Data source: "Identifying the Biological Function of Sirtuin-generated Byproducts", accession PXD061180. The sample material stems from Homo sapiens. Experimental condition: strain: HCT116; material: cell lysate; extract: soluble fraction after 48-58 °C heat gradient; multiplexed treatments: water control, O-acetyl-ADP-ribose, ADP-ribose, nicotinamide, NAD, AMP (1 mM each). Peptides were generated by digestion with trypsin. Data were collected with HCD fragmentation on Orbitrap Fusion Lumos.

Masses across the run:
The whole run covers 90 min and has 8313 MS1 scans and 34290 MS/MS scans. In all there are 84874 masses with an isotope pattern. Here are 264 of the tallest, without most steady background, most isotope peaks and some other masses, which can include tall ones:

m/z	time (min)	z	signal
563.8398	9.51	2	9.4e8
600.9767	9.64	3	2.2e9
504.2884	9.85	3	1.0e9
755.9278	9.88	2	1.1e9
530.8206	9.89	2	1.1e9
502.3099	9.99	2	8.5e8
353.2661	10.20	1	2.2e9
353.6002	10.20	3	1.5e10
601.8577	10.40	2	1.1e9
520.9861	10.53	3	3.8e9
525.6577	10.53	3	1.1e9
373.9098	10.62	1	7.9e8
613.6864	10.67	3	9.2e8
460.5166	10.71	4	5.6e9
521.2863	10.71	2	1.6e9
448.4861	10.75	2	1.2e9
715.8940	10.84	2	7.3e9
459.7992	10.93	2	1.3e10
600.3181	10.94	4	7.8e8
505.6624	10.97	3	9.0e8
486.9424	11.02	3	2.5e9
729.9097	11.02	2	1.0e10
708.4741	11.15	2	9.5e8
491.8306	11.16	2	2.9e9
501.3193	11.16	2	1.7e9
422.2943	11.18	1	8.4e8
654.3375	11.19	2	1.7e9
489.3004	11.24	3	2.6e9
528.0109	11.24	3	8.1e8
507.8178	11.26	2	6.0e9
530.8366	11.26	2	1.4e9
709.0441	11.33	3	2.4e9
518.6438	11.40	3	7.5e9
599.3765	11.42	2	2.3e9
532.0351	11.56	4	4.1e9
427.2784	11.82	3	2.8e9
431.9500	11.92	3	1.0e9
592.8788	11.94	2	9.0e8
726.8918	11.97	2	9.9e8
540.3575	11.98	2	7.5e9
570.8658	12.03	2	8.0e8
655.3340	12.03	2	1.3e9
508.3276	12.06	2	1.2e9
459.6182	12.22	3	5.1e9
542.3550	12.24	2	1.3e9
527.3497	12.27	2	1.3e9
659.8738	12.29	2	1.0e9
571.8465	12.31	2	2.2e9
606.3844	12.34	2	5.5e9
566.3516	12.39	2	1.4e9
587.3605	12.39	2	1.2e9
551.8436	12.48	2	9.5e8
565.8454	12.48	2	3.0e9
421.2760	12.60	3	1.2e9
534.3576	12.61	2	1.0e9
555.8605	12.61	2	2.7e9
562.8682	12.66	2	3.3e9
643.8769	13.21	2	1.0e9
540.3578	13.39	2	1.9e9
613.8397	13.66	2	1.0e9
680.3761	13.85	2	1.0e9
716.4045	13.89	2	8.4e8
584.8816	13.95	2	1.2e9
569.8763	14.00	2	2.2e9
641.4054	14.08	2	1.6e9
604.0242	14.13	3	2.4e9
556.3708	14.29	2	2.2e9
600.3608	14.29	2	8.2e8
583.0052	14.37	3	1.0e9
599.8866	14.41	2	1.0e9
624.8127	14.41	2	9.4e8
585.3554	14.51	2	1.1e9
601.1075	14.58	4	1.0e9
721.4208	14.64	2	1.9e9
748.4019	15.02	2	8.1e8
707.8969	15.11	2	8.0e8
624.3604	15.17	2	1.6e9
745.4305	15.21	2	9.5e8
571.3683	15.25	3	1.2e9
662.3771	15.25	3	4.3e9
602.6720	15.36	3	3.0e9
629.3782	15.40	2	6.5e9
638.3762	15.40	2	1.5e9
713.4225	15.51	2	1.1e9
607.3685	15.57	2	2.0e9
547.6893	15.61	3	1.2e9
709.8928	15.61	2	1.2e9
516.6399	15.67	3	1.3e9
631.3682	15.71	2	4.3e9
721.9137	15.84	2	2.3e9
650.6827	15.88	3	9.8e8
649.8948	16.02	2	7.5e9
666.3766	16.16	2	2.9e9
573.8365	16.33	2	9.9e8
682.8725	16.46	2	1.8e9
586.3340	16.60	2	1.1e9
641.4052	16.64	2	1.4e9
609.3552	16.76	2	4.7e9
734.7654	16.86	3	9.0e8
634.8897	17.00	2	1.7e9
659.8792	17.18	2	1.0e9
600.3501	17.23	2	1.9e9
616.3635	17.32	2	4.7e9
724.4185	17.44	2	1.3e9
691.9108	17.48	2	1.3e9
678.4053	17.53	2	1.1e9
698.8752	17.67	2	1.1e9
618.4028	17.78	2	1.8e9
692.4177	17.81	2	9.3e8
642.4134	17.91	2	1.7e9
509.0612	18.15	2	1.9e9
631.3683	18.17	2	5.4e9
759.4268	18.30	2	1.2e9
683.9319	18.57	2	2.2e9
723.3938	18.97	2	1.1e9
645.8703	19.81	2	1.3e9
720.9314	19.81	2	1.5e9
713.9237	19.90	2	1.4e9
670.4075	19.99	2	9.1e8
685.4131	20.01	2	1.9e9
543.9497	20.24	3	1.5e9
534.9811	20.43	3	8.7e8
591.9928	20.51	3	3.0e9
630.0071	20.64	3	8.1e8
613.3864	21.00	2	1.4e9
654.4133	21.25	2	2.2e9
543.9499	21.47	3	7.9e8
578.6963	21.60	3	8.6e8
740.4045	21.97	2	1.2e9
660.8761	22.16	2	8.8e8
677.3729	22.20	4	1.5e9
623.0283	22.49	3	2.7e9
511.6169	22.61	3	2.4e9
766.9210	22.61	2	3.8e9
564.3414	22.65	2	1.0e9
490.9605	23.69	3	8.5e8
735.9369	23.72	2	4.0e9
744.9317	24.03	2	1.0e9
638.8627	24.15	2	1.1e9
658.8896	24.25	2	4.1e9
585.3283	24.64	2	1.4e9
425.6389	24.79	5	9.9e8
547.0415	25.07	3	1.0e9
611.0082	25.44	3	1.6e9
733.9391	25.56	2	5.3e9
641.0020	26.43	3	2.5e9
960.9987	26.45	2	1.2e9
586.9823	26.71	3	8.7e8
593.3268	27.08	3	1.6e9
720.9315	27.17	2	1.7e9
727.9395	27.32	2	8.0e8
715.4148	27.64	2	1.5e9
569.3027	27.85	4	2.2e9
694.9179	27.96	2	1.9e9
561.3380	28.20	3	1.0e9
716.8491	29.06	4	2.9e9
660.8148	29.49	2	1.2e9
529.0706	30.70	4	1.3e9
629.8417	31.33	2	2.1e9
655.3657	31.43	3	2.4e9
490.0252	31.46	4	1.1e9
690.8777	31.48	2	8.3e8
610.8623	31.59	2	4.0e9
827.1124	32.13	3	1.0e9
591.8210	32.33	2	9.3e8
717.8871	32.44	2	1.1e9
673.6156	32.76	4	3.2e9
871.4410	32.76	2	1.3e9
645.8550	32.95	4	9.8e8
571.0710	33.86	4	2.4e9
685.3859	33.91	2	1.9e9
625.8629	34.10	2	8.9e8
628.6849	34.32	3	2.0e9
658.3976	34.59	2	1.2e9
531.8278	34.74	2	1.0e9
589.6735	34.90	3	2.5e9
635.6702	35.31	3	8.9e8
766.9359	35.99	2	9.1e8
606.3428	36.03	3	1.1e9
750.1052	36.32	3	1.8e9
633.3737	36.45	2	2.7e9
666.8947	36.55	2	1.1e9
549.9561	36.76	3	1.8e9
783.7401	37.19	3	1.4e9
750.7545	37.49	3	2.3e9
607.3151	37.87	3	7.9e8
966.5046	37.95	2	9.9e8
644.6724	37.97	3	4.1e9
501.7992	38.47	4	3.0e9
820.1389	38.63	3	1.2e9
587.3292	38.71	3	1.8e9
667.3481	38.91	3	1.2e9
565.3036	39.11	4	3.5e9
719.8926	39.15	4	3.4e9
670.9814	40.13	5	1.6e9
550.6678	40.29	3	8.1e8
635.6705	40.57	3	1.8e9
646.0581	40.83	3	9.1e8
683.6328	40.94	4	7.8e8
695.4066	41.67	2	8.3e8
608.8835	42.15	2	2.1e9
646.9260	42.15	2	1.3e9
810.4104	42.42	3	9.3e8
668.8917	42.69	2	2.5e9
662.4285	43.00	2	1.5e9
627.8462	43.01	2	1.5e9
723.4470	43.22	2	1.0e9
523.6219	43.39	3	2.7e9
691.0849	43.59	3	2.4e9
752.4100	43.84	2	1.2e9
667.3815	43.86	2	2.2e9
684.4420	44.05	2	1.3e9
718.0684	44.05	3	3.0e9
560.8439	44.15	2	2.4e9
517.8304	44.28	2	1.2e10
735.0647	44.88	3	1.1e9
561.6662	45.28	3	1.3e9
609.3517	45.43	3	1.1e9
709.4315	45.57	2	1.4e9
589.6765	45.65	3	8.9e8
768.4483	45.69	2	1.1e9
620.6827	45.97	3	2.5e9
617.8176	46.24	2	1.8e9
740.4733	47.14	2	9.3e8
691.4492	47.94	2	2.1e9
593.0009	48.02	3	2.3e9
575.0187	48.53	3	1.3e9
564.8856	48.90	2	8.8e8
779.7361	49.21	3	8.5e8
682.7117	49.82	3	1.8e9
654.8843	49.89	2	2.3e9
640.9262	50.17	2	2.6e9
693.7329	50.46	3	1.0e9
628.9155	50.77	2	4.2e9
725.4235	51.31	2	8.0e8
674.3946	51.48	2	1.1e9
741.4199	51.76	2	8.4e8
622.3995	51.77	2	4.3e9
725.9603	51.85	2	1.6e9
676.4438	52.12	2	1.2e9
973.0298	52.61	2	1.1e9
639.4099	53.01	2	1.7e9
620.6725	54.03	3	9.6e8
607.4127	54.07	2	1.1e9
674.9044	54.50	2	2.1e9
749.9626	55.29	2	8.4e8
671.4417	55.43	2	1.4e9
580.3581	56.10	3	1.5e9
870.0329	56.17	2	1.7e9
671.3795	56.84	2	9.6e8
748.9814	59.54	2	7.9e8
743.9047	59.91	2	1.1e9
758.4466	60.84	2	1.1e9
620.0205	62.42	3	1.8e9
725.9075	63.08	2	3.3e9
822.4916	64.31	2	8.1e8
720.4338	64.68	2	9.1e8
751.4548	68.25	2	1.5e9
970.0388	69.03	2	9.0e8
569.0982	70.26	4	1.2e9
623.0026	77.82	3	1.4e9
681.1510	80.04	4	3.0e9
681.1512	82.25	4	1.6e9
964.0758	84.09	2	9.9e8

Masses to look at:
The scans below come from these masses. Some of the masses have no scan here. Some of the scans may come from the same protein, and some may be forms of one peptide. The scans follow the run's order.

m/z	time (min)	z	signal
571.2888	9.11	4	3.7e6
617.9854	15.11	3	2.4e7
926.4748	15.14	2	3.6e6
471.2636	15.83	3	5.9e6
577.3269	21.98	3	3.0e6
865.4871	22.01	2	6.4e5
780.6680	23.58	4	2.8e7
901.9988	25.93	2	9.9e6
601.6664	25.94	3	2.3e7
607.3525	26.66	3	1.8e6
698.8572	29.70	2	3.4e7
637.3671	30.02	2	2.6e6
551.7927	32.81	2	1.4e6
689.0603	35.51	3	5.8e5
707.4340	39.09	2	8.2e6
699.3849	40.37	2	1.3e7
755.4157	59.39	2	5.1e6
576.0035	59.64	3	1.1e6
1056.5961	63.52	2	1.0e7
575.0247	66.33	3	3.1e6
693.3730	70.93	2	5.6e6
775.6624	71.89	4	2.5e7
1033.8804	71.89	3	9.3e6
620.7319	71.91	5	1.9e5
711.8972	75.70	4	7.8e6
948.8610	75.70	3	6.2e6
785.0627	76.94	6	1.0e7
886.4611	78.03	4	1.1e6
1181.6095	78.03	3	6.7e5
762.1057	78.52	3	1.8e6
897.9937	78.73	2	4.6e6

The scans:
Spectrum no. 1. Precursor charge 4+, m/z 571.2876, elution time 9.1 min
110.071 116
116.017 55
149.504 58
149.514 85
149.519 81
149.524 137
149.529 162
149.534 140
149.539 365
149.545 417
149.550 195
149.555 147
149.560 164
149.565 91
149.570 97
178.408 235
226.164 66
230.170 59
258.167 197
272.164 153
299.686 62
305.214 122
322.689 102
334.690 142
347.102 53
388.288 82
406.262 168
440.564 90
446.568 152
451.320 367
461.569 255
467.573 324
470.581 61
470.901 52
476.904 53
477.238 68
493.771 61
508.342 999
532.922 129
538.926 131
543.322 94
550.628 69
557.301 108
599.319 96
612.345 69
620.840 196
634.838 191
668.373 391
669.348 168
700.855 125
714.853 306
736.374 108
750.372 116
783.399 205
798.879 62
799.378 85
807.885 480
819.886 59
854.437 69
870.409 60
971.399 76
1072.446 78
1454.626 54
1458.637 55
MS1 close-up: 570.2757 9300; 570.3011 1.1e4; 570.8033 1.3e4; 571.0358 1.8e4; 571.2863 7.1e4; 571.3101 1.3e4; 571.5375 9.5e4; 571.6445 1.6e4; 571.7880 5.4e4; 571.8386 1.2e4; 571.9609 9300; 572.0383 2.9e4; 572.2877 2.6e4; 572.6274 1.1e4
Plausible peptides:
1. (tmtpro)-THTGERPNAC(cam)ADC(cam)GK(tmtpro) | firm
Identified fragments: 451.320: y1, 226.164: y1^2, 508.342: y2, 668.373: y3, 334.690: y3^2, 783.399: y4, 854.437: y5, 819.886: y12^2, 870.409: y13^2, 406.262: b1, 543.322: b2, 272.164: b2^2, 322.689: b3^2, 493.771: b6^2, 599.319: b8^2, 634.838: b9^2, 714.853: b10^2, 476.904: b10^3, 750.372: b11^2, 807.885: b12^2, 538.926: b12^3, 798.879: b12-H2O^2, 799.378: b12-NH3^2, 347.102: int. C(cam)AD, 110.071: imm. H, 305.214: tag ion, 477.238: b10^3+i

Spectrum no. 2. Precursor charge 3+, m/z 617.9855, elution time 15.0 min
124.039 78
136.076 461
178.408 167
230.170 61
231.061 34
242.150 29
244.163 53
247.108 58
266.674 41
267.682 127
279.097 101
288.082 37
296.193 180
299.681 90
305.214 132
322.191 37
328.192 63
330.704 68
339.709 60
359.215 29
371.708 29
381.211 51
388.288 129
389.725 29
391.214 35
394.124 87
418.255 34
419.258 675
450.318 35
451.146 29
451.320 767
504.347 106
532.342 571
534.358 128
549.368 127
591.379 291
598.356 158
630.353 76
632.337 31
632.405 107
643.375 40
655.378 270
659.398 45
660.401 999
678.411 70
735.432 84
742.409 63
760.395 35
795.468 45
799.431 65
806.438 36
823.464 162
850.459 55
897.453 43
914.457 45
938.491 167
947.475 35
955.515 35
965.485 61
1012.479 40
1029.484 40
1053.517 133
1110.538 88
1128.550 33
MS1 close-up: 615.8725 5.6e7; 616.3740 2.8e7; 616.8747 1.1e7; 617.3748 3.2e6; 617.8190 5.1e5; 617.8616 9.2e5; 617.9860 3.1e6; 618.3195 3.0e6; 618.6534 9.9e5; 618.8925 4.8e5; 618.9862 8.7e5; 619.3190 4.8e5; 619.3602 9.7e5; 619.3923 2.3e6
Plausible peptides:
1. (tmtpro)-NTFQEEGSGM(ox)K(tmtpro) | firm
Identified fragments: 451.320: y1, 598.356: y2, 299.681: y2^2, 655.378: y3, 328.192: y3^2, 742.409: y4, 371.708: y4^2, 799.431: y5, 419.258: b1, 1053.517: b6, 1110.538: b7, 534.358: y2-CH4SO, 267.682: y2-CH4SO^2, 591.379: y3-CH4SO, 296.193: y3-CH4SO^2, 678.411: y4-CH4SO, 339.709: y4-CH4SO^2, 735.432: y5-CH4SO, 391.214: y5-H2O^2, 305.214: tag ion

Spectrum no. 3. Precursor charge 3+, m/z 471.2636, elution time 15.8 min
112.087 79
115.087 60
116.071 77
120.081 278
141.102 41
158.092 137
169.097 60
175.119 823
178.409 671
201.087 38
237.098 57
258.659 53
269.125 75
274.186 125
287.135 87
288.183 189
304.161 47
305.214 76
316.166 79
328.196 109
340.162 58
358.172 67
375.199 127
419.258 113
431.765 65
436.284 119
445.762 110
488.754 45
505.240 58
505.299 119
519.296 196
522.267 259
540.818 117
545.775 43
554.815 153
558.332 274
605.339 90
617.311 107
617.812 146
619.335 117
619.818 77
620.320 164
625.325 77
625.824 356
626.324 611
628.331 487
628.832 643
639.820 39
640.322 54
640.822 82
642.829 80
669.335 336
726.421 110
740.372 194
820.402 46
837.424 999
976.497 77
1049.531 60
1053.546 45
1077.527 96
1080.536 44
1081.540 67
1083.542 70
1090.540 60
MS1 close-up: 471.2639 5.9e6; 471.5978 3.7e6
Plausible peptides:
1. (tmtpro)-NRPAFFAER | firm
Identified fragments: 175.119: y1, 304.161: y2, 375.199: y3, 522.267: y4, 669.335: y5, 740.372: y6, 837.424: y7, 419.258: b1, 288.183: b2^2, 445.762: b5^2, 519.296: b6^2, 554.815: b7^2, 619.335: b8^2, 158.092: y1-NH3, 287.135: y2-NH3, 358.172: y3-NH3, 505.240: y4-NH3, 820.402: y7-NH3, 976.497: y8-NH3, 488.754: y8-NH3^2, 558.332: b2-NH3, 328.196: b3-NH3^2, 726.421: b4-NH3, 141.102: int. PA-CO, 169.097: int. PA, 201.087: int. AE, 316.166: int. PAF, 112.087: imm. R-NH3, 120.081: imm. F, 305.214: tag ion

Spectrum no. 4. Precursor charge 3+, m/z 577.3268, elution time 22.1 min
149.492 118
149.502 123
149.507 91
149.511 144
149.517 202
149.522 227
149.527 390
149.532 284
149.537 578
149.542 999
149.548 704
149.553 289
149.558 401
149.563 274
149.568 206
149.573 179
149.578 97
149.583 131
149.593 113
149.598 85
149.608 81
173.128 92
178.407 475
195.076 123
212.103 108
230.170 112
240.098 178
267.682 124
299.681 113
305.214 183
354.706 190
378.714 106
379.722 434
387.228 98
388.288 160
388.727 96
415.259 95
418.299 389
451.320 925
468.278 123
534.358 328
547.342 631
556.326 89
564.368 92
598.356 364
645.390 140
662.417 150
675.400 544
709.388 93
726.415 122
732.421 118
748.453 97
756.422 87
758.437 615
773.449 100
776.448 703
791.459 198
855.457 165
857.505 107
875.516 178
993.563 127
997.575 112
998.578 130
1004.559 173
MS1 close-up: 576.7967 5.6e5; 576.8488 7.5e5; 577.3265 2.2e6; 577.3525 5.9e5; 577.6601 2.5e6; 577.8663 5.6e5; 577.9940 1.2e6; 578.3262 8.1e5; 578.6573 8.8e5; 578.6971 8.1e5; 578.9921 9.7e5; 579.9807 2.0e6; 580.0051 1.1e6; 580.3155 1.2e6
Plausible peptides:
1. (tmtpro)-LEQTVEQM(ox)K(tmtpro) | firm
Identified fragments: 451.320: y1, 598.356: y2, 299.681: y2^2, 726.415: y3, 855.457: y4, 418.299: b1, 547.342: b2, 675.400: b3, 776.448: b4, 875.516: b5, 1004.559: b6, 534.358: y2-CH4SO, 267.682: y2-CH4SO^2, 662.417: y3-CH4SO, 709.388: y3-NH3, 791.459: y4-CH4SO, 758.437: b4-H2O, 857.505: b5-H2O, 748.453: a4, 305.214: tag ion

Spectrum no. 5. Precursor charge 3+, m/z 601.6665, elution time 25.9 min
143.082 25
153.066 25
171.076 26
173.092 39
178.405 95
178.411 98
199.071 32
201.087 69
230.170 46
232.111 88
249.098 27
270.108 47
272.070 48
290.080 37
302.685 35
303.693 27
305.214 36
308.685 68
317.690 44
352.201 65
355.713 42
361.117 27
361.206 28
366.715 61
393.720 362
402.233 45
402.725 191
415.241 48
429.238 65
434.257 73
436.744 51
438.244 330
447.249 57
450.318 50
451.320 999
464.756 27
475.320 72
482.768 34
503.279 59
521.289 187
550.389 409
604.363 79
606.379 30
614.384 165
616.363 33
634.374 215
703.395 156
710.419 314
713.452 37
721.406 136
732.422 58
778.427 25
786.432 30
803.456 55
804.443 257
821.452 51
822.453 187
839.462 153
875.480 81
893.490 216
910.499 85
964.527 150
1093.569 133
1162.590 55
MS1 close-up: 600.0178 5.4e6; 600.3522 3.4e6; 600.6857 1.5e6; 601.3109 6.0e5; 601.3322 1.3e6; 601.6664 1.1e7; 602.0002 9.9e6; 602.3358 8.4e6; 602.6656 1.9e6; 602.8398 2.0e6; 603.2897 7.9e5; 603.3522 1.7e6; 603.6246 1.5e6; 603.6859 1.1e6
Plausible peptides:
1. (tmtpro)-ESLSTAAEC(cam)VK(tmtpro) | firm
Identified fragments: 451.320: y1, 550.389: y2, 710.419: y3, 355.713: y3^2, 839.462: y4, 910.499: y5, 434.257: b1, 521.289: b2, 634.374: b3, 721.406: b4, 822.453: b5, 893.490: b6, 964.527: b7, 1093.569: b8, 821.452: y4-H2O, 503.279: b2-H2O, 616.363: b3-H2O, 703.395: b4-H2O, 804.443: b5-H2O, 875.480: b6-H2O, 606.379: a3, 143.082: int. AA, 173.092: int. TA, 201.087: int. AE, 272.070: int. EC(cam)-H2O, 290.080: int. EC(cam), 361.117: int. AEC(cam), 305.214: tag ion

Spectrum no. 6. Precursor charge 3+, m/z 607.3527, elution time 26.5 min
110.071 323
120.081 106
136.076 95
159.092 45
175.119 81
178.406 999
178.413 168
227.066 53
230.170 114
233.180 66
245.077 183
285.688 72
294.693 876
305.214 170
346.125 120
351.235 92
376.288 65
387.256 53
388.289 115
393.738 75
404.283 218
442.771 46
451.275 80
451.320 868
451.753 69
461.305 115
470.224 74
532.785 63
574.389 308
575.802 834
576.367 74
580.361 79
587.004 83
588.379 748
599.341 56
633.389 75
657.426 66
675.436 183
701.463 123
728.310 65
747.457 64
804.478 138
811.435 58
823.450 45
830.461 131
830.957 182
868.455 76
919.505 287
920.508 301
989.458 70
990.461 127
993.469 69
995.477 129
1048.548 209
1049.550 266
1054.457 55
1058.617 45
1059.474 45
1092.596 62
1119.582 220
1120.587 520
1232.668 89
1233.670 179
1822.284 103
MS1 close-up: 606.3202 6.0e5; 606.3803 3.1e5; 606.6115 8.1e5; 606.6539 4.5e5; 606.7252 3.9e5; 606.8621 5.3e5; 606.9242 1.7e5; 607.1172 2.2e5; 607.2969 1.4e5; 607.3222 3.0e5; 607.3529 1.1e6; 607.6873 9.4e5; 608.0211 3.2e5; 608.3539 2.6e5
Plausible peptides:
1. (tmtpro)-VGLTEDEAIHK(tmtpro) | firm
Identified fragments: 451.320: y1, 588.379: y2, 294.693: y2^2, 701.463: y3, 351.235: y3^2, 451.275: y5^2, 404.283: b1, 461.305: b2, 574.389: b3, 675.436: b4, 804.478: b5, 919.505: b6, 1048.548: b7, 1119.582: b8, 1232.668: b9, 657.426: b4-H2O, 376.288: a1, 227.066: int. ED-H2O, 245.077: int. ED, 346.125: int. TED, 110.071: imm. H, 305.214: tag ion, 920.508: b6+i, 1049.550: b7+i

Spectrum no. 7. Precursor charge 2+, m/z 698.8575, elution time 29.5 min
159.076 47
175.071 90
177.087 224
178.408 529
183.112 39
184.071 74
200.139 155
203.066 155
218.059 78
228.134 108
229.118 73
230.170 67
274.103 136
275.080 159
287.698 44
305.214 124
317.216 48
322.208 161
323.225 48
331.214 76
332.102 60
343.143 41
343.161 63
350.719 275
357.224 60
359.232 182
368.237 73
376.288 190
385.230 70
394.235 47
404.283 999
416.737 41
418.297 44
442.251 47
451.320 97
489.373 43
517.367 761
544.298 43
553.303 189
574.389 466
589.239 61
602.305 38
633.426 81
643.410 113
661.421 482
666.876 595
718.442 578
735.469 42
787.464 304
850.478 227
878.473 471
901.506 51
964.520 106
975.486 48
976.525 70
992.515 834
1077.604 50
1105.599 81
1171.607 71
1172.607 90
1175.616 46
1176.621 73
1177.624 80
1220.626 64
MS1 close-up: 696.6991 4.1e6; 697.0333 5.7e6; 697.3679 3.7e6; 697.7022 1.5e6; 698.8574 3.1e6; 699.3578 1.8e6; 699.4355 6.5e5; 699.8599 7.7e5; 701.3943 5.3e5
Plausible peptides:
1. (tmtpro)-VIGSGC(cam)NLDSA | firm
Identified fragments: 177.087: y2, 404.283: b1, 517.367: b2, 574.389: b3, 661.421: b4, 718.442: b5, 878.473: b6, 992.515: b7, 1105.599: b8, 1220.626: b9, 159.076: y2-H2O, 274.103: y3-H2O, 643.410: b4-H2O, 975.486: b7-NH3, 376.288: a1, 489.373: a2, 633.426: a4, 850.478: a6, 964.520: a7, 1077.604: a8, 175.071: int. DS-CO, 200.139: int. NL-CO, 203.066: int. DS, 218.059: int. GC(cam), 228.134: int. NL, 229.118: int. LD, 275.080: int. C(cam)N, 332.102: int. GC(cam)N, 343.161: int. NLD, 305.214: tag ion

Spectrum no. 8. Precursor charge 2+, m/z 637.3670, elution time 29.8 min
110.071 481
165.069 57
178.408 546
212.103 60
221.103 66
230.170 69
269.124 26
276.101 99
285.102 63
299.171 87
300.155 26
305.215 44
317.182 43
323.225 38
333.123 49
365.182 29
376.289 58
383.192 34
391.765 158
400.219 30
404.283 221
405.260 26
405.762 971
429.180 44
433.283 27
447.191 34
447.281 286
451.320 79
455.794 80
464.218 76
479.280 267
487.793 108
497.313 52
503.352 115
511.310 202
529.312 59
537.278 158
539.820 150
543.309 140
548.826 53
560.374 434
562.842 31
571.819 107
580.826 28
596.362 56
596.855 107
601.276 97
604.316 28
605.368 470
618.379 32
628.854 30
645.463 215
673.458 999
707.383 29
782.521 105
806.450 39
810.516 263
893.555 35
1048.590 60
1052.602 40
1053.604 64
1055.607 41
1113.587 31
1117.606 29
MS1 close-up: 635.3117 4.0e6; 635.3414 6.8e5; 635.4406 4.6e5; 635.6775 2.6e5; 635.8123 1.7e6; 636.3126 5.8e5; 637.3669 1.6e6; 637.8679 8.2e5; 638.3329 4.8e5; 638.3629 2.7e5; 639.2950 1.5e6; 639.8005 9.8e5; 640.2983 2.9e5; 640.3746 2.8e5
Plausible peptides:
1. (tmtpro)-VVGIHM(ox)QGL | firm
Identified fragments: 317.182: y3, 464.218: y4, 601.276: y5, 404.283: b1, 503.352: b2, 560.374: b3, 673.458: b4, 810.516: b5, 405.762: b5^2, 479.280: b6^2, 543.309: b7^2, 571.819: b8^2, 299.171: y3-H2O, 300.155: y3-NH3, 400.219: y4-CH4SO, 447.191: y4-NH3, 537.278: y5-CH4SO, 707.383: y7-CH4SO, 806.450: y8-CH4SO, 893.555: b6-CH4SO, 376.289: a1, 645.463: a4, 782.521: a5, 605.368: p-CH4SO^2, 628.854: p-NH3^2, 276.101: int. M(ox)Q, 285.102: int. HM(ox), 333.123: int. M(ox)QG, 110.071: imm. H, 305.215: tag ion

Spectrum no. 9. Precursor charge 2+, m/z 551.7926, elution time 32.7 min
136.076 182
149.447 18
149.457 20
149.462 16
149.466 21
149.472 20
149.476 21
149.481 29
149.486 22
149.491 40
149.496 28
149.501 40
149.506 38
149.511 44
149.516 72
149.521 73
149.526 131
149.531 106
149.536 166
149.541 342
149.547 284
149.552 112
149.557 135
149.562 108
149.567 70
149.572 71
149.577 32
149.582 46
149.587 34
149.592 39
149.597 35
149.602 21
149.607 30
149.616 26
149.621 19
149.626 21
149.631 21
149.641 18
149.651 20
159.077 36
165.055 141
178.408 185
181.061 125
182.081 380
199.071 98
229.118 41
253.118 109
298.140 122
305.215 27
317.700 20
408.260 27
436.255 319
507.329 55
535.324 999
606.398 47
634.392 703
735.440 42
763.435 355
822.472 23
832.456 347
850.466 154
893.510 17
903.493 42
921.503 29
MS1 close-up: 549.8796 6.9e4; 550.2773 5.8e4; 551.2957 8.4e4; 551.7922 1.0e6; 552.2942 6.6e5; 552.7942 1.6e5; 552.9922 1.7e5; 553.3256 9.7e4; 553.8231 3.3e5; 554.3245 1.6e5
Plausible peptides:
1. (tmtpro)-MVVESAY | firm
Identified fragments: 182.081: y1, 253.118: y2, 436.255: b1, 535.324: b2, 634.392: b3, 763.435: b4, 850.466: b5, 921.503: b6, 832.456: b5-H2O, 903.493: b6-H2O, 408.260: a1, 507.329: a2, 606.398: a3, 735.440: a4, 822.472: a5, 893.510: a6, 159.077: int. SA, 229.118: int. VE, 136.076: imm. Y, 305.215: tag ion

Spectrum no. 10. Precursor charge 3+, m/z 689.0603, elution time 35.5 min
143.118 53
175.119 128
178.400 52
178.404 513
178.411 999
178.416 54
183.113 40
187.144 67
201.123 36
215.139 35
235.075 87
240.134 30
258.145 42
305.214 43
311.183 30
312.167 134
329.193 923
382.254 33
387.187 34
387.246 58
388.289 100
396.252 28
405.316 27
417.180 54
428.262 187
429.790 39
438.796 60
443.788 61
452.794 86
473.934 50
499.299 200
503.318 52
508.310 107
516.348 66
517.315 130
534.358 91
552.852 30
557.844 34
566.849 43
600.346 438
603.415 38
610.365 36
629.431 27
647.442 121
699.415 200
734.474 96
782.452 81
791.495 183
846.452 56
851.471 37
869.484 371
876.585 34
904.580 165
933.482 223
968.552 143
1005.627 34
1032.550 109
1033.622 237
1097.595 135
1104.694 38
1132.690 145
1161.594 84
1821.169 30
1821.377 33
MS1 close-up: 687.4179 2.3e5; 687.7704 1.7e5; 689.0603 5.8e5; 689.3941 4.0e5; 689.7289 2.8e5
Plausible peptides:
1. K(tmtpro)TLSGLEVSM(ox)VTAVPGR | firm
Identified fragments: 175.119: y1, 329.193: y3, 428.262: y4, 499.299: y5, 600.346: y6, 699.415: y7, 846.452: y8, 933.482: y9, 1032.550: y10, 1161.594: y11, 534.358: b2, 647.442: b3, 734.474: b4, 791.495: b5, 396.252: b5^2, 904.580: b6, 452.794: b6^2, 1033.622: b7, 517.315: b7^2, 1132.690: b8, 566.849: b8^2, 610.365: b9^2, 311.183: y3-H2O, 312.167: y3-NH3, 782.452: y8-CH4SO, 869.484: y9-CH4SO, 968.552: y10-CH4SO, 1097.595: y11-CH4SO, 516.348: b2-H2O, 629.431: b3-H2O, 387.246: b5-H2O^2, 443.788: b6-H2O^2, 508.310: b7-H2O^2, 557.844: b8-H2O^2, 405.316: a1, 876.585: a6, 1005.627: a7, 1104.694: a8, 183.113: int. LS-H2O, 187.144: int. TL-CO, 201.123: int. LS, 215.139: int. TL, 235.075: int. SM(ox), 240.134: int. LSG-H2O, 258.145: int. LSG, 387.187: int. SGLE, 305.214: tag ion

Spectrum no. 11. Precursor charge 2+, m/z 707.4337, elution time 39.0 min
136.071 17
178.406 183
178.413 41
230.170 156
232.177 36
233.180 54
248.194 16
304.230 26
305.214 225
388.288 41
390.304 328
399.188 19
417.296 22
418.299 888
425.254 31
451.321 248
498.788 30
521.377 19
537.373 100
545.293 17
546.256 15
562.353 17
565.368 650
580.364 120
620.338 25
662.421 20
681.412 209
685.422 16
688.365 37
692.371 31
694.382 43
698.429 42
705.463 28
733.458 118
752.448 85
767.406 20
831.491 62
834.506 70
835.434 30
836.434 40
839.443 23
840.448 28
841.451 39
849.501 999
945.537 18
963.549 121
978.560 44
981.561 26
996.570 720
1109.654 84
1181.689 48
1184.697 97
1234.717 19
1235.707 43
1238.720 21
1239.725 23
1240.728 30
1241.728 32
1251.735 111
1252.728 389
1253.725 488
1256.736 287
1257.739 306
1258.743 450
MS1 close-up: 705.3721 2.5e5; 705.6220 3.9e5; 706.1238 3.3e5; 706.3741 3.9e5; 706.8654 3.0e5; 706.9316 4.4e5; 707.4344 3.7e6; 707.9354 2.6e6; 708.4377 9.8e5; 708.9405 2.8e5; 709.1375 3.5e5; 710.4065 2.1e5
Plausible peptides:
1. (tmtpro)-IFPATEK(tmtpro) | firm
Identified fragments: 451.321: y1, 580.364: y2, 681.412: y3, 752.448: y4, 849.501: y5, 425.254: y5^2, 996.570: y6, 498.788: y6^2, 418.299: b1, 565.368: b2, 662.421: b3, 733.458: b4, 834.506: b5, 963.549: b6, 562.353: y2-H2O, 831.491: y5-H2O, 978.560: y6-H2O, 945.537: b6-H2O, 390.304: a1, 537.373: a2, 705.463: a4, 698.429: p-H2O^2, 399.188: int. PATE, 305.214: tag ion

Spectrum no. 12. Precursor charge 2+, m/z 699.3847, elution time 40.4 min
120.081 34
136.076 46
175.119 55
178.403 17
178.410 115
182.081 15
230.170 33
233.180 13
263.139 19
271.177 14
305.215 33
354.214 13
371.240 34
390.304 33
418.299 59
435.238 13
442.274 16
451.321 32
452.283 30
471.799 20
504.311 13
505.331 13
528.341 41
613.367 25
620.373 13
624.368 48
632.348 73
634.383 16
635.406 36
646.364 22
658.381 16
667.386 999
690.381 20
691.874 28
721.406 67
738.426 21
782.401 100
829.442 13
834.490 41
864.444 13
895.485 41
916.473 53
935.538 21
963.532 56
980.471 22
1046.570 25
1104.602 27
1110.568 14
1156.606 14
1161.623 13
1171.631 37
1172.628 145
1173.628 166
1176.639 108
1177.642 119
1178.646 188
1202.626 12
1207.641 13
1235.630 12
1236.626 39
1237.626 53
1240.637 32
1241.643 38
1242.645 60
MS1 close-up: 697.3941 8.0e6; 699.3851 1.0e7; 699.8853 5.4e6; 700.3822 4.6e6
Plausible peptides:
1. (tmtpro)-ISSELEM(ox)LR | good
Identified fragments: 175.119: y1, 435.238: y3, 980.471: y8, 418.299: b1, 505.331: b2, 721.406: b4, 834.490: b5, 963.532: b6, 1110.568: b7, 271.177: y2-NH3, 371.240: y3-CH4SO, 613.367: y5-CH4SO, 829.442: y7-CH4SO, 916.473: y8-CH4SO, 1046.570: b7-CH4SO, 390.304: a1, 935.538: a6, 667.386: p-CH4SO^2, 690.381: p-H2O^2, 305.215: tag ion

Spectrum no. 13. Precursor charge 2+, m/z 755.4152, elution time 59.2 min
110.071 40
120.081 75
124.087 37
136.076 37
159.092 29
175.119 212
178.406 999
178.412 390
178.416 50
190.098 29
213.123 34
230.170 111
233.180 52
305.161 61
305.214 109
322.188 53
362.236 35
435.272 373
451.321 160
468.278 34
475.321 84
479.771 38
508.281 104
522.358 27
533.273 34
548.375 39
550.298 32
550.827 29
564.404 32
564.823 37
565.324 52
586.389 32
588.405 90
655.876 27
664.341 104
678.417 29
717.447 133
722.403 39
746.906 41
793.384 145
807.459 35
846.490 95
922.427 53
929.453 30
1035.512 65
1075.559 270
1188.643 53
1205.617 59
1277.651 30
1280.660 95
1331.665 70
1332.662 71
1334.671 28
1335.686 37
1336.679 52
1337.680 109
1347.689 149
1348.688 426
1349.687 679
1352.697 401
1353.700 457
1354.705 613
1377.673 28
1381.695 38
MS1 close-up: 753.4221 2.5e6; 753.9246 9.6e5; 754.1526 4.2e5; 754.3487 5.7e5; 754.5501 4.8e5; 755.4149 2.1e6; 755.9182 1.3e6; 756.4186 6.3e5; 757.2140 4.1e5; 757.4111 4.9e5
Plausible peptides:
1. (tmtpro)-GLLEENDIFR | firm
Identified fragments: 175.119: y1, 322.188: y2, 435.272: y3, 550.298: y4, 664.341: y5, 793.384: y6, 922.427: y7, 1035.512: y8, 362.236: b1, 475.321: b2, 588.405: b3, 717.447: b4, 846.490: b5, 1075.559: b7, 1188.643: b8, 305.161: y2-NH3, 533.273: y4-NH3, 746.906: p-NH3^2, 120.081: imm. F, 305.214: tag ion

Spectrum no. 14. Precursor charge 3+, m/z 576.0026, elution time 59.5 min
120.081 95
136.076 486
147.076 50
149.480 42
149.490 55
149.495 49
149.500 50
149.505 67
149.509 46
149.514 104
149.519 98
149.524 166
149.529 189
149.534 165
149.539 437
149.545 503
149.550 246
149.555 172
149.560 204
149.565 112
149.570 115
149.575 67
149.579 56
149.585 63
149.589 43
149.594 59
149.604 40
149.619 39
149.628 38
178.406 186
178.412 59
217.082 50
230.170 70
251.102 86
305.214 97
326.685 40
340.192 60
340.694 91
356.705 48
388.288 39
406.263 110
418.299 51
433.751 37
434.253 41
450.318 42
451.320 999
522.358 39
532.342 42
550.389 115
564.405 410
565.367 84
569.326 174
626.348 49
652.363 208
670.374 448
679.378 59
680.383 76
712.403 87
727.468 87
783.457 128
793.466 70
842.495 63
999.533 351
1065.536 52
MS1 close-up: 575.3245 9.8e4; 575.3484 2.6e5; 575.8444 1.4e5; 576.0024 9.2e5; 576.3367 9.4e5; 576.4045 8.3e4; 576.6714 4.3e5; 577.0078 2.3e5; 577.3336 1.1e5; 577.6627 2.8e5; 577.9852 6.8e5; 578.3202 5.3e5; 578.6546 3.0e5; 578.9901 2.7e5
Plausible peptides:
1. (tmtpro)-TYTLTDYLK(tmtpro) | firm
Identified fragments: 451.320: y1, 564.405: y2, 727.468: y3, 842.495: y4, 406.263: b1, 569.326: b2, 670.374: b3, 783.457: b4, 999.533: b6, 652.363: b3-H2O, 217.082: int. TD, 136.076: imm. Y, 305.214: tag ion

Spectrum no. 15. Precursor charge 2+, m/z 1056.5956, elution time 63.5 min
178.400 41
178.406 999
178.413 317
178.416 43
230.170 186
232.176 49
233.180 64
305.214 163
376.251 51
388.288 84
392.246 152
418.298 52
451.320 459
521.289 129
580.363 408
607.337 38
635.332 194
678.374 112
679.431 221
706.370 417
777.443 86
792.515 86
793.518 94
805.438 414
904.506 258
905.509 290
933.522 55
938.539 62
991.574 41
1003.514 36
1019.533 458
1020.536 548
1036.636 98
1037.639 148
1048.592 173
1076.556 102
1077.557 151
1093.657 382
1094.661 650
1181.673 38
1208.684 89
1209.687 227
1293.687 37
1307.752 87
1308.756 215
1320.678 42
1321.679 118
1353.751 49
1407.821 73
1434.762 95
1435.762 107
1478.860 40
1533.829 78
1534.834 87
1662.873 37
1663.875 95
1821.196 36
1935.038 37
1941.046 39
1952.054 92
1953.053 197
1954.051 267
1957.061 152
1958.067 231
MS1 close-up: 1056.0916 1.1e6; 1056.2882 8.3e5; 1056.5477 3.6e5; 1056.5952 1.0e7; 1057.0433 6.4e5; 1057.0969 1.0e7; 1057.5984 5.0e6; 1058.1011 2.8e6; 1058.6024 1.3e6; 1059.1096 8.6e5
Plausible peptides:
1. (tmtpro)-SENAVVDGPFLVEK(tmtpro) | firm
Identified fragments: 451.320: y1, 580.363: y2, 679.431: y3, 792.515: y4, 1036.636: y6, 1093.657: y7, 1208.684: y8, 1307.752: y9, 392.246: b1, 521.289: b2, 635.332: b3, 706.370: b4, 805.438: b5, 904.506: b6, 1019.533: b7, 1076.556: b8, 1320.678: b10, 607.337: a3, 678.374: a4, 777.443: a5, 305.214: tag ion, 905.509: b6+i, 1020.536: b7+i

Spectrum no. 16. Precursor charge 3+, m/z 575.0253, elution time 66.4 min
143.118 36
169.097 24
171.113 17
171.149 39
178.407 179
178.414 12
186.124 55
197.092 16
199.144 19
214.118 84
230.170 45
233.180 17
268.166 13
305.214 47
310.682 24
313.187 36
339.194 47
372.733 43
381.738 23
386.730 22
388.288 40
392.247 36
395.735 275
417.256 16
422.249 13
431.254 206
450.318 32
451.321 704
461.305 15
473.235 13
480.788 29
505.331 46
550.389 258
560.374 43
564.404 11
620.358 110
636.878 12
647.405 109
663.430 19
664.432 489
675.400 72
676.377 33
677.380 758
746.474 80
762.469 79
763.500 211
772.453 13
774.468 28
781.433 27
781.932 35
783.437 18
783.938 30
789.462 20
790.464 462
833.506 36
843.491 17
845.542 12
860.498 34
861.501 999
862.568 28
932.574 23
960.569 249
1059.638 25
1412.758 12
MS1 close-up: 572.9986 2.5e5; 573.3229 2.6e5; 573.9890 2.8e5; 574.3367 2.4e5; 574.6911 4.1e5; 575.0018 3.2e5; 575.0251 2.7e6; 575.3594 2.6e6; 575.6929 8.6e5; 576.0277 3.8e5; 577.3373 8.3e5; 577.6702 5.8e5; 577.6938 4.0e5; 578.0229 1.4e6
Plausible peptides:
1. (tmtpro)-SLDGLAVVNVK(tmtpro) | firm
Identified fragments: 451.321: y1, 550.389: y2, 664.432: y3, 763.500: y4, 862.568: y5, 392.247: b1, 505.331: b2, 620.358: b3, 677.380: b4, 790.464: b5, 861.501: b6, 960.569: b7, 1059.638: b8, 647.405: y3-NH3, 746.474: y4-NH3, 845.542: y5-NH3, 772.453: b5-H2O, 843.491: b6-H2O, 762.469: a5, 833.506: a6, 932.574: a7, 143.118: int. GL-CO, 171.113: int. GL, 171.149: int. VV-CO, 186.124: int. VN-CO, 199.144: int. VV, 214.118: int. VN, 313.187: int. VVN, 305.214: tag ion

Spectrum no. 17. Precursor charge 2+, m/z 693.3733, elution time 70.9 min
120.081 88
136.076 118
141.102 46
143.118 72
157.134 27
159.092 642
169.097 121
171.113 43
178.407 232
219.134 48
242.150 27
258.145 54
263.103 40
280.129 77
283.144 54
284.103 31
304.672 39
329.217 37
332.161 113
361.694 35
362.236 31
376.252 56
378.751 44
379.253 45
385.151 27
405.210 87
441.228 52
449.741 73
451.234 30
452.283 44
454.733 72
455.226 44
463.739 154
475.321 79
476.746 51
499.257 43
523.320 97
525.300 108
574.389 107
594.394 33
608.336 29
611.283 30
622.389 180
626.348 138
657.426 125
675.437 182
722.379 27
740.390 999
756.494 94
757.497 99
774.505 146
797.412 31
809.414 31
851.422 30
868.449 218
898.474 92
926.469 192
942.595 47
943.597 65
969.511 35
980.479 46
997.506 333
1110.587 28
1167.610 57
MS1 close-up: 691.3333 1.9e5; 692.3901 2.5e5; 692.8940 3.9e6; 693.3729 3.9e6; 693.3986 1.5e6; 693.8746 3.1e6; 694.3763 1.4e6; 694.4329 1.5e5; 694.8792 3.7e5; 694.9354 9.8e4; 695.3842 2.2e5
Plausible peptides:
1. (tmtpro)-GYTNWAIGLS | firm
Identified fragments: 219.134: y2, 362.236: b1, 525.300: b2, 626.348: b3, 740.390: b4, 926.469: b5, 997.506: b6, 1110.587: b7, 1167.610: b8, 258.145: y3-H2O, 608.336: b3-H2O, 722.379: b4-H2O, 980.479: b6-NH3, 898.474: a5, 969.511: a6, 143.118: int. IG-CO, 171.113: int. IG, 242.150: int. AIG, 136.076: imm. Y, 159.092: imm. W

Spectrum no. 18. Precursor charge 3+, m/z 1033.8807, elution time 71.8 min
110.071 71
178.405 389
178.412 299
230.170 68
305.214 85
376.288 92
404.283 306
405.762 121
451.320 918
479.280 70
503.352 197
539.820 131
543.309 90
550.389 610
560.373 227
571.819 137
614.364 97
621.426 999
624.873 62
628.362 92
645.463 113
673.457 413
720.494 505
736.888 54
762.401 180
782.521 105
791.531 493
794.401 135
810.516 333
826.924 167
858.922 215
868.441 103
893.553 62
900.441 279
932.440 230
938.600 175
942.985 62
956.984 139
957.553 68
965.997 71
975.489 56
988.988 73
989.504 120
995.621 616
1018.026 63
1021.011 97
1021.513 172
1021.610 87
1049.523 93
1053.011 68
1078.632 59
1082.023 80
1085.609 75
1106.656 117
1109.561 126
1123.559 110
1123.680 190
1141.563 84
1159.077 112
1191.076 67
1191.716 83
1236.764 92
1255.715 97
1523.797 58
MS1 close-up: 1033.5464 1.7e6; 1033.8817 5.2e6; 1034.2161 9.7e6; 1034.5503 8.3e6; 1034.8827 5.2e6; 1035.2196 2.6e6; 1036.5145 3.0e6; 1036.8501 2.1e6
Against scan 8, this peptide measures about 1825.90 Da heavier. Shared peaks include that scan's b2, b3, b4, b5, b5^2, b6^2, b7^2 and b8^2.
Plausible peptides:
1. (tmtpro)-VVGIHM(ox)QGLGC(cam)DEM(ox)LQGFAVAVK(tmtpro) | firm
Identified fragments: 451.320: y1, 550.389: y2, 621.426: y3, 720.494: y4, 791.531: y5, 938.600: y6, 995.621: y7, 1123.680: y8, 1236.764: y9, 404.283: b1, 503.352: b2, 560.373: b3, 673.457: b4, 810.516: b5, 405.762: b5^2, 957.553: b6, 479.280: b6^2, 1085.609: b7, 543.309: b7^2, 571.819: b8^2, 1255.715: b9, 628.362: b9^2, 736.888: b11^2, 794.401: b12^2, 858.922: b13^2, 932.440: b14^2, 988.988: b15^2, 1053.011: b16^2, 1106.656: y8-NH3, 893.553: b6-CH4SO, 1021.610: b7-CH4SO, 1078.632: b8-CH4SO, 1191.716: b9-CH4SO, 1523.797: b12-CH4SO, 376.288: a1, 645.463: a4, 782.521: a5, 110.071: imm. H, 305.214: tag ion

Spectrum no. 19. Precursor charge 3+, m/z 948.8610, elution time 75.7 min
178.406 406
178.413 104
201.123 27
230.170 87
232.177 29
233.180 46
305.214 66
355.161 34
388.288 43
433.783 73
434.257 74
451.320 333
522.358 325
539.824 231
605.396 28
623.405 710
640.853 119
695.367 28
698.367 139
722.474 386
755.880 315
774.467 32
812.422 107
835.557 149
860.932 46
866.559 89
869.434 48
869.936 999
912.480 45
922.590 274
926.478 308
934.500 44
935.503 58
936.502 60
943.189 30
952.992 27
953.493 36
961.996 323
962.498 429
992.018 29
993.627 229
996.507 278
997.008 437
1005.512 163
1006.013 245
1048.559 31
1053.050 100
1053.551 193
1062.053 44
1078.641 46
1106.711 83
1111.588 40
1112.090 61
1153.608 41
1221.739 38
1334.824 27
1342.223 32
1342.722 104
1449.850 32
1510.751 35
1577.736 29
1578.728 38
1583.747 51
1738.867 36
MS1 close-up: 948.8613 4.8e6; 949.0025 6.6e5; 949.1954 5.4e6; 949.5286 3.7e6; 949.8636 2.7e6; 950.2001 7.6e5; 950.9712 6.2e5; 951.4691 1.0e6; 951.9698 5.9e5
Plausible peptides:
1. (tmtpro)-EK(tmtpro)PDSDDDLDIASLVTAK(tmtpro) | firm
Identified fragments: 451.320: y1, 522.358: y2, 623.405: y3, 722.474: y4, 835.557: y5, 922.590: y6, 993.627: y7, 1106.711: y8, 1221.739: y9, 1334.824: y10, 1449.850: y11, 434.257: b1, 866.559: b2, 433.783: b2^2, 1078.641: b4, 539.824: b4^2, 640.853: b6^2, 698.367: b7^2, 1510.751: b8, 755.880: b8^2, 812.422: b9^2, 1738.867: b10, 869.936: b10^2, 926.478: b11^2, 961.996: b12^2, 1005.512: b13^2, 1062.053: b14^2, 1111.588: b15^2, 605.396: y3-H2O, 860.932: b10-H2O^2, 952.992: b12-H2O^2, 996.507: b13-H2O^2, 997.008: b13-NH3^2, 1053.050: b14-H2O^2, 1053.551: b14-NH3^2, 1153.608: b16-NH3^2, 943.189: p-NH3^3, 201.123: int. SL, 305.214: tag ion, 953.493: b12-H2O^2+i, 962.498: b12^2+i, 1006.013: b13^2+i, 1112.090: b15^2+i

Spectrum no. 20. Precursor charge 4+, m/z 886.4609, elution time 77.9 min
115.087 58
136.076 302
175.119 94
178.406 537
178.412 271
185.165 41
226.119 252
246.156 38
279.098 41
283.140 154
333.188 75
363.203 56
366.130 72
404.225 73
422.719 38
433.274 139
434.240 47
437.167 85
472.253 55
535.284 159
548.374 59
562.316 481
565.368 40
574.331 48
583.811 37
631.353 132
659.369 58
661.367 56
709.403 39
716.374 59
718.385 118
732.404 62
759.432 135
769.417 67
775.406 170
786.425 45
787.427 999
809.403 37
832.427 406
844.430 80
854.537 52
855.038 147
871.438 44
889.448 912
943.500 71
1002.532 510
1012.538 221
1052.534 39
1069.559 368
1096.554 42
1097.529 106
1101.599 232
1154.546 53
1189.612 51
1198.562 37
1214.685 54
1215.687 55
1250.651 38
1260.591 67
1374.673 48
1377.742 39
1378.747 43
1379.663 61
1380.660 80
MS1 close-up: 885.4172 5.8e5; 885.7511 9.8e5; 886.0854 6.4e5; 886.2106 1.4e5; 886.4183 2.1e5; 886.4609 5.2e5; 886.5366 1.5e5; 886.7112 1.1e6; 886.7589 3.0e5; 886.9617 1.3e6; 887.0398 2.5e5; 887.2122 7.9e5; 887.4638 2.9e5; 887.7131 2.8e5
Plausible peptides:
1. (tmtpro)-QEPQPQGPPPAAGAVASYDYLVIGGGSGGLASAR | firm
Identified fragments: 175.119: y1, 246.156: y2, 333.188: y3, 404.225: y4, 574.331: y6, 631.353: y7, 718.385: y8, 775.406: y9, 832.427: y10, 889.448: y11, 1002.532: y12, 1101.599: y13, 1214.685: y14, 1377.742: y15, 433.274: b1, 562.316: b2, 659.369: b3, 787.427: b4, 1012.538: b6, 1069.559: b7, 871.438: y11-H2O, 769.417: b4-H2O, 1052.534: b7-NH3, 759.432: a4, 226.119: int. PQ, 279.098: int. YD, 283.140: int. PQG, 363.203: int. PPPA, 366.130: int. SYD, 434.240: int. PPPAA, 437.167: int. ASYD, 136.076: imm. Y, 1215.687: y14+i, 1378.747: y15+i

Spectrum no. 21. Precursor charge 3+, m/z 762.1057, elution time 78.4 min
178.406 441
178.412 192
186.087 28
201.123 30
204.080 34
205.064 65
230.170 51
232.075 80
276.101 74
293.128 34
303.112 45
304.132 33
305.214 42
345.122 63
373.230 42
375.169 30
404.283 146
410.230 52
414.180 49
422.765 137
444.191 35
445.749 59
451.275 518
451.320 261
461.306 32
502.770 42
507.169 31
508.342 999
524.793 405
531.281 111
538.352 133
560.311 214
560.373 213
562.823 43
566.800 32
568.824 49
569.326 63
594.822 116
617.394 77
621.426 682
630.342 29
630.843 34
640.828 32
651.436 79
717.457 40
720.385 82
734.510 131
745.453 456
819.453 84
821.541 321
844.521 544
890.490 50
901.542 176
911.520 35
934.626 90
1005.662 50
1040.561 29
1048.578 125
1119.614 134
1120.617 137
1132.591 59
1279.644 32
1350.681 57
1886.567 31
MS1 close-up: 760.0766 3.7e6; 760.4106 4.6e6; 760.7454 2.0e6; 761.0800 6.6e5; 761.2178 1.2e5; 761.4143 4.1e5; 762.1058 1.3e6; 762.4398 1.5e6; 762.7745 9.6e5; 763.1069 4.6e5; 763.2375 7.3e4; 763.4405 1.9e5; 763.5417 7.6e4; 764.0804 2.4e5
Plausible peptides:
1. (tmtpro)-VGVGQVGM(ox)AC(cam)AISILGK(tmtpro) | firm
Identified fragments: 451.320: y1, 508.342: y2, 621.426: y3, 734.510: y4, 821.541: y5, 934.626: y6, 1005.662: y7, 404.283: b1, 461.306: b2, 560.373: b3, 617.394: b4, 745.453: b5, 844.521: b6, 901.542: b7, 1048.578: b8, 1119.614: b9, 1279.644: b10, 1350.681: b11, 717.457: a5, 186.087: int. GQ, 201.123: int. IS, 204.080: int. AC(cam)-CO, 205.064: int. GM(ox), 232.075: int. AC(cam), 276.101: int. GM(ox)A, 303.112: int. AC(cam)A, 304.132: int. VGM(ox), 375.169: int. VGM(ox)A, 305.214: tag ion, 1120.617: b9+i

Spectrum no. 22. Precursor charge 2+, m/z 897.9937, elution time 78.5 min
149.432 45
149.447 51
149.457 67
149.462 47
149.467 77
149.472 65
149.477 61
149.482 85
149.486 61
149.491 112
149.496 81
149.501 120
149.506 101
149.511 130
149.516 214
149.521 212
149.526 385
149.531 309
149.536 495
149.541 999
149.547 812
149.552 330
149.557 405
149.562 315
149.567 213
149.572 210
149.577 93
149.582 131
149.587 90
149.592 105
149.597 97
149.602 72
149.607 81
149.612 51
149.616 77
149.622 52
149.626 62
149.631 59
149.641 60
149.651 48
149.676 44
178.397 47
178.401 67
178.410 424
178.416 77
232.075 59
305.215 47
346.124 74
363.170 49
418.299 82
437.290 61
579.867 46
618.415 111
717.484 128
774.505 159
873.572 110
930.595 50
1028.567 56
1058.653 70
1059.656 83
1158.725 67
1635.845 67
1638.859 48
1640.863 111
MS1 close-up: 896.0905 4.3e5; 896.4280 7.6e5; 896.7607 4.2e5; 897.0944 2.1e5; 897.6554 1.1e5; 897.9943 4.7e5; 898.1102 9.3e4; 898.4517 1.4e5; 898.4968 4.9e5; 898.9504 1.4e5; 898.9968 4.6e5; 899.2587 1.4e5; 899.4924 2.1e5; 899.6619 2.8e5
Plausible peptides:
1. (tmtpro)-ITVVGVGQVGM(ox)AC(cam)AI | good
Identified fragments: 363.170: y3, 418.299: b1, 618.415: b3, 717.484: b4, 774.505: b5, 873.572: b6, 930.595: b7, 1058.653: b8, 305.215: tag ion, 1059.656: b8+i

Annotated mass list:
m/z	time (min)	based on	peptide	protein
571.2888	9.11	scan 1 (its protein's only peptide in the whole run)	(tmtpro)-THTGERPNAC(cam)ADC(cam)GK(tmtpro)	ZNF787 (rests on one peptide)
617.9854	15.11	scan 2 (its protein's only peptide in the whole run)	(tmtpro)-NTFQEEGSGM(ox)K(tmtpro)	SAMD4A (rests on one peptide)
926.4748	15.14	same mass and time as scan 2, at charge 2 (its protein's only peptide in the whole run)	(tmtpro)-NTFQEEGSGM(ox)K(tmtpro)	SAMD4A (rests on one peptide)
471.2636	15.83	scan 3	(tmtpro)-NRPAFFAER	ANXA7
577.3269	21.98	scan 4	(tmtpro)-LEQTVEQM(ox)K(tmtpro)	CALCOCO2
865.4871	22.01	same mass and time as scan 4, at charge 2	(tmtpro)-LEQTVEQM(ox)K(tmtpro)	CALCOCO2
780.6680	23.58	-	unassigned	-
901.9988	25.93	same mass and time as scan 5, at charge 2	(tmtpro)-ESLSTAAEC(cam)VK(tmtpro)	EXOC8
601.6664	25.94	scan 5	(tmtpro)-ESLSTAAEC(cam)VK(tmtpro)	EXOC8
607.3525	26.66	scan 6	(tmtpro)-VGLTEDEAIHK(tmtpro)	GSR
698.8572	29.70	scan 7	(tmtpro)-VIGSGC(cam)NLDSA	LDHB (or a close relative)
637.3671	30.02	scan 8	(tmtpro)-VVGIHM(ox)QGL	GSR
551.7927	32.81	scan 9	(tmtpro)-MVVESAY	LDHB
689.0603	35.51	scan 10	K(tmtpro)TLSGLEVSM(ox)VTAVPGR	GSR
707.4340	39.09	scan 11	(tmtpro)-IFPATEK(tmtpro)	CALCOCO2
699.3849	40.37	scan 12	(tmtpro)-ISSELEM(ox)LR	LUZP1
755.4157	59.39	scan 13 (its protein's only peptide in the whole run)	(tmtpro)-GLLEENDIFR	FBXO11 (rests on one peptide)
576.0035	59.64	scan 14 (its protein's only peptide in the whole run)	(tmtpro)-TYTLTDYLK(tmtpro)	DPP4 (rests on one peptide)
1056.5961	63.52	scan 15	(tmtpro)-SENAVVDGPFLVEK(tmtpro)	NHLRC2
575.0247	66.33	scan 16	(tmtpro)-SLDGLAVVNVK(tmtpro)	EXOC8
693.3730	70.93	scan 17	(tmtpro)-GYTNWAIGLS	LDHB
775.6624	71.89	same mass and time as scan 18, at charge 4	(tmtpro)-VVGIHM(ox)QGLGC(cam)DEM(ox)LQGFAVAVK(tmtpro)	GSR
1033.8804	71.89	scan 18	(tmtpro)-VVGIHM(ox)QGLGC(cam)DEM(ox)LQGFAVAVK(tmtpro)	GSR
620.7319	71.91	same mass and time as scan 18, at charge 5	(tmtpro)-VVGIHM(ox)QGLGC(cam)DEM(ox)LQGFAVAVK(tmtpro)	GSR
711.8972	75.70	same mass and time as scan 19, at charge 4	(tmtpro)-EK(tmtpro)PDSDDDLDIASLVTAK(tmtpro)	LUZP1
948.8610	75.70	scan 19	(tmtpro)-EK(tmtpro)PDSDDDLDIASLVTAK(tmtpro)	LUZP1
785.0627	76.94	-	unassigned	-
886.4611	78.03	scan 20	(tmtpro)-QEPQPQGPPPAAGAVASYDYLVIGGGSGGLASAR	GSR
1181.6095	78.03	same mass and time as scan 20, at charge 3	(tmtpro)-QEPQPQGPPPAAGAVASYDYLVIGGGSGGLASAR	GSR
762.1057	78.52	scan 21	(tmtpro)-VGVGQVGM(ox)AC(cam)AISILGK(tmtpro)	LDHB
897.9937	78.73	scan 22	(tmtpro)-ITVVGVGQVGM(ox)AC(cam)AI	LDHB

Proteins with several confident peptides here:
- Scans 4 and 11: 2 peptides of Calcium-binding and coiled-coil domain-containing protein 2 (CALCOCO2, Q13137). These scans cover residues 282-290 and 428-434 of its 446 residues.
- Scans 5 and 16: 2 peptides of Exocyst complex component 8 (EXOC8, Q8IYI6). These scans cover residues 232-242 and 513-523 of its 725 residues.
- Scans 6, 8, 10, 18 and 20: 5 peptides of Glutathione reductase, mitochondrial (GSR, P00390). These scans cover residues 48-81, 300-316, 424-434 and 474-496 of its 522 residues.
- Scans 7, 9, 17, 21 and 22: 5 peptides of L-lactate dehydrogenase B chain (LDHB, P07195). These scans cover residues 24-43, 159-169, 234-240 and 247-256 of its 334 residues. 1 of the peptides could also come from a close relative.
- Scans 12 and 19: 2 peptides of Leucine zipper protein 1 (LUZP1, Q86V48). These scans cover residues 151-159 and 655-672 of its 1076 residues.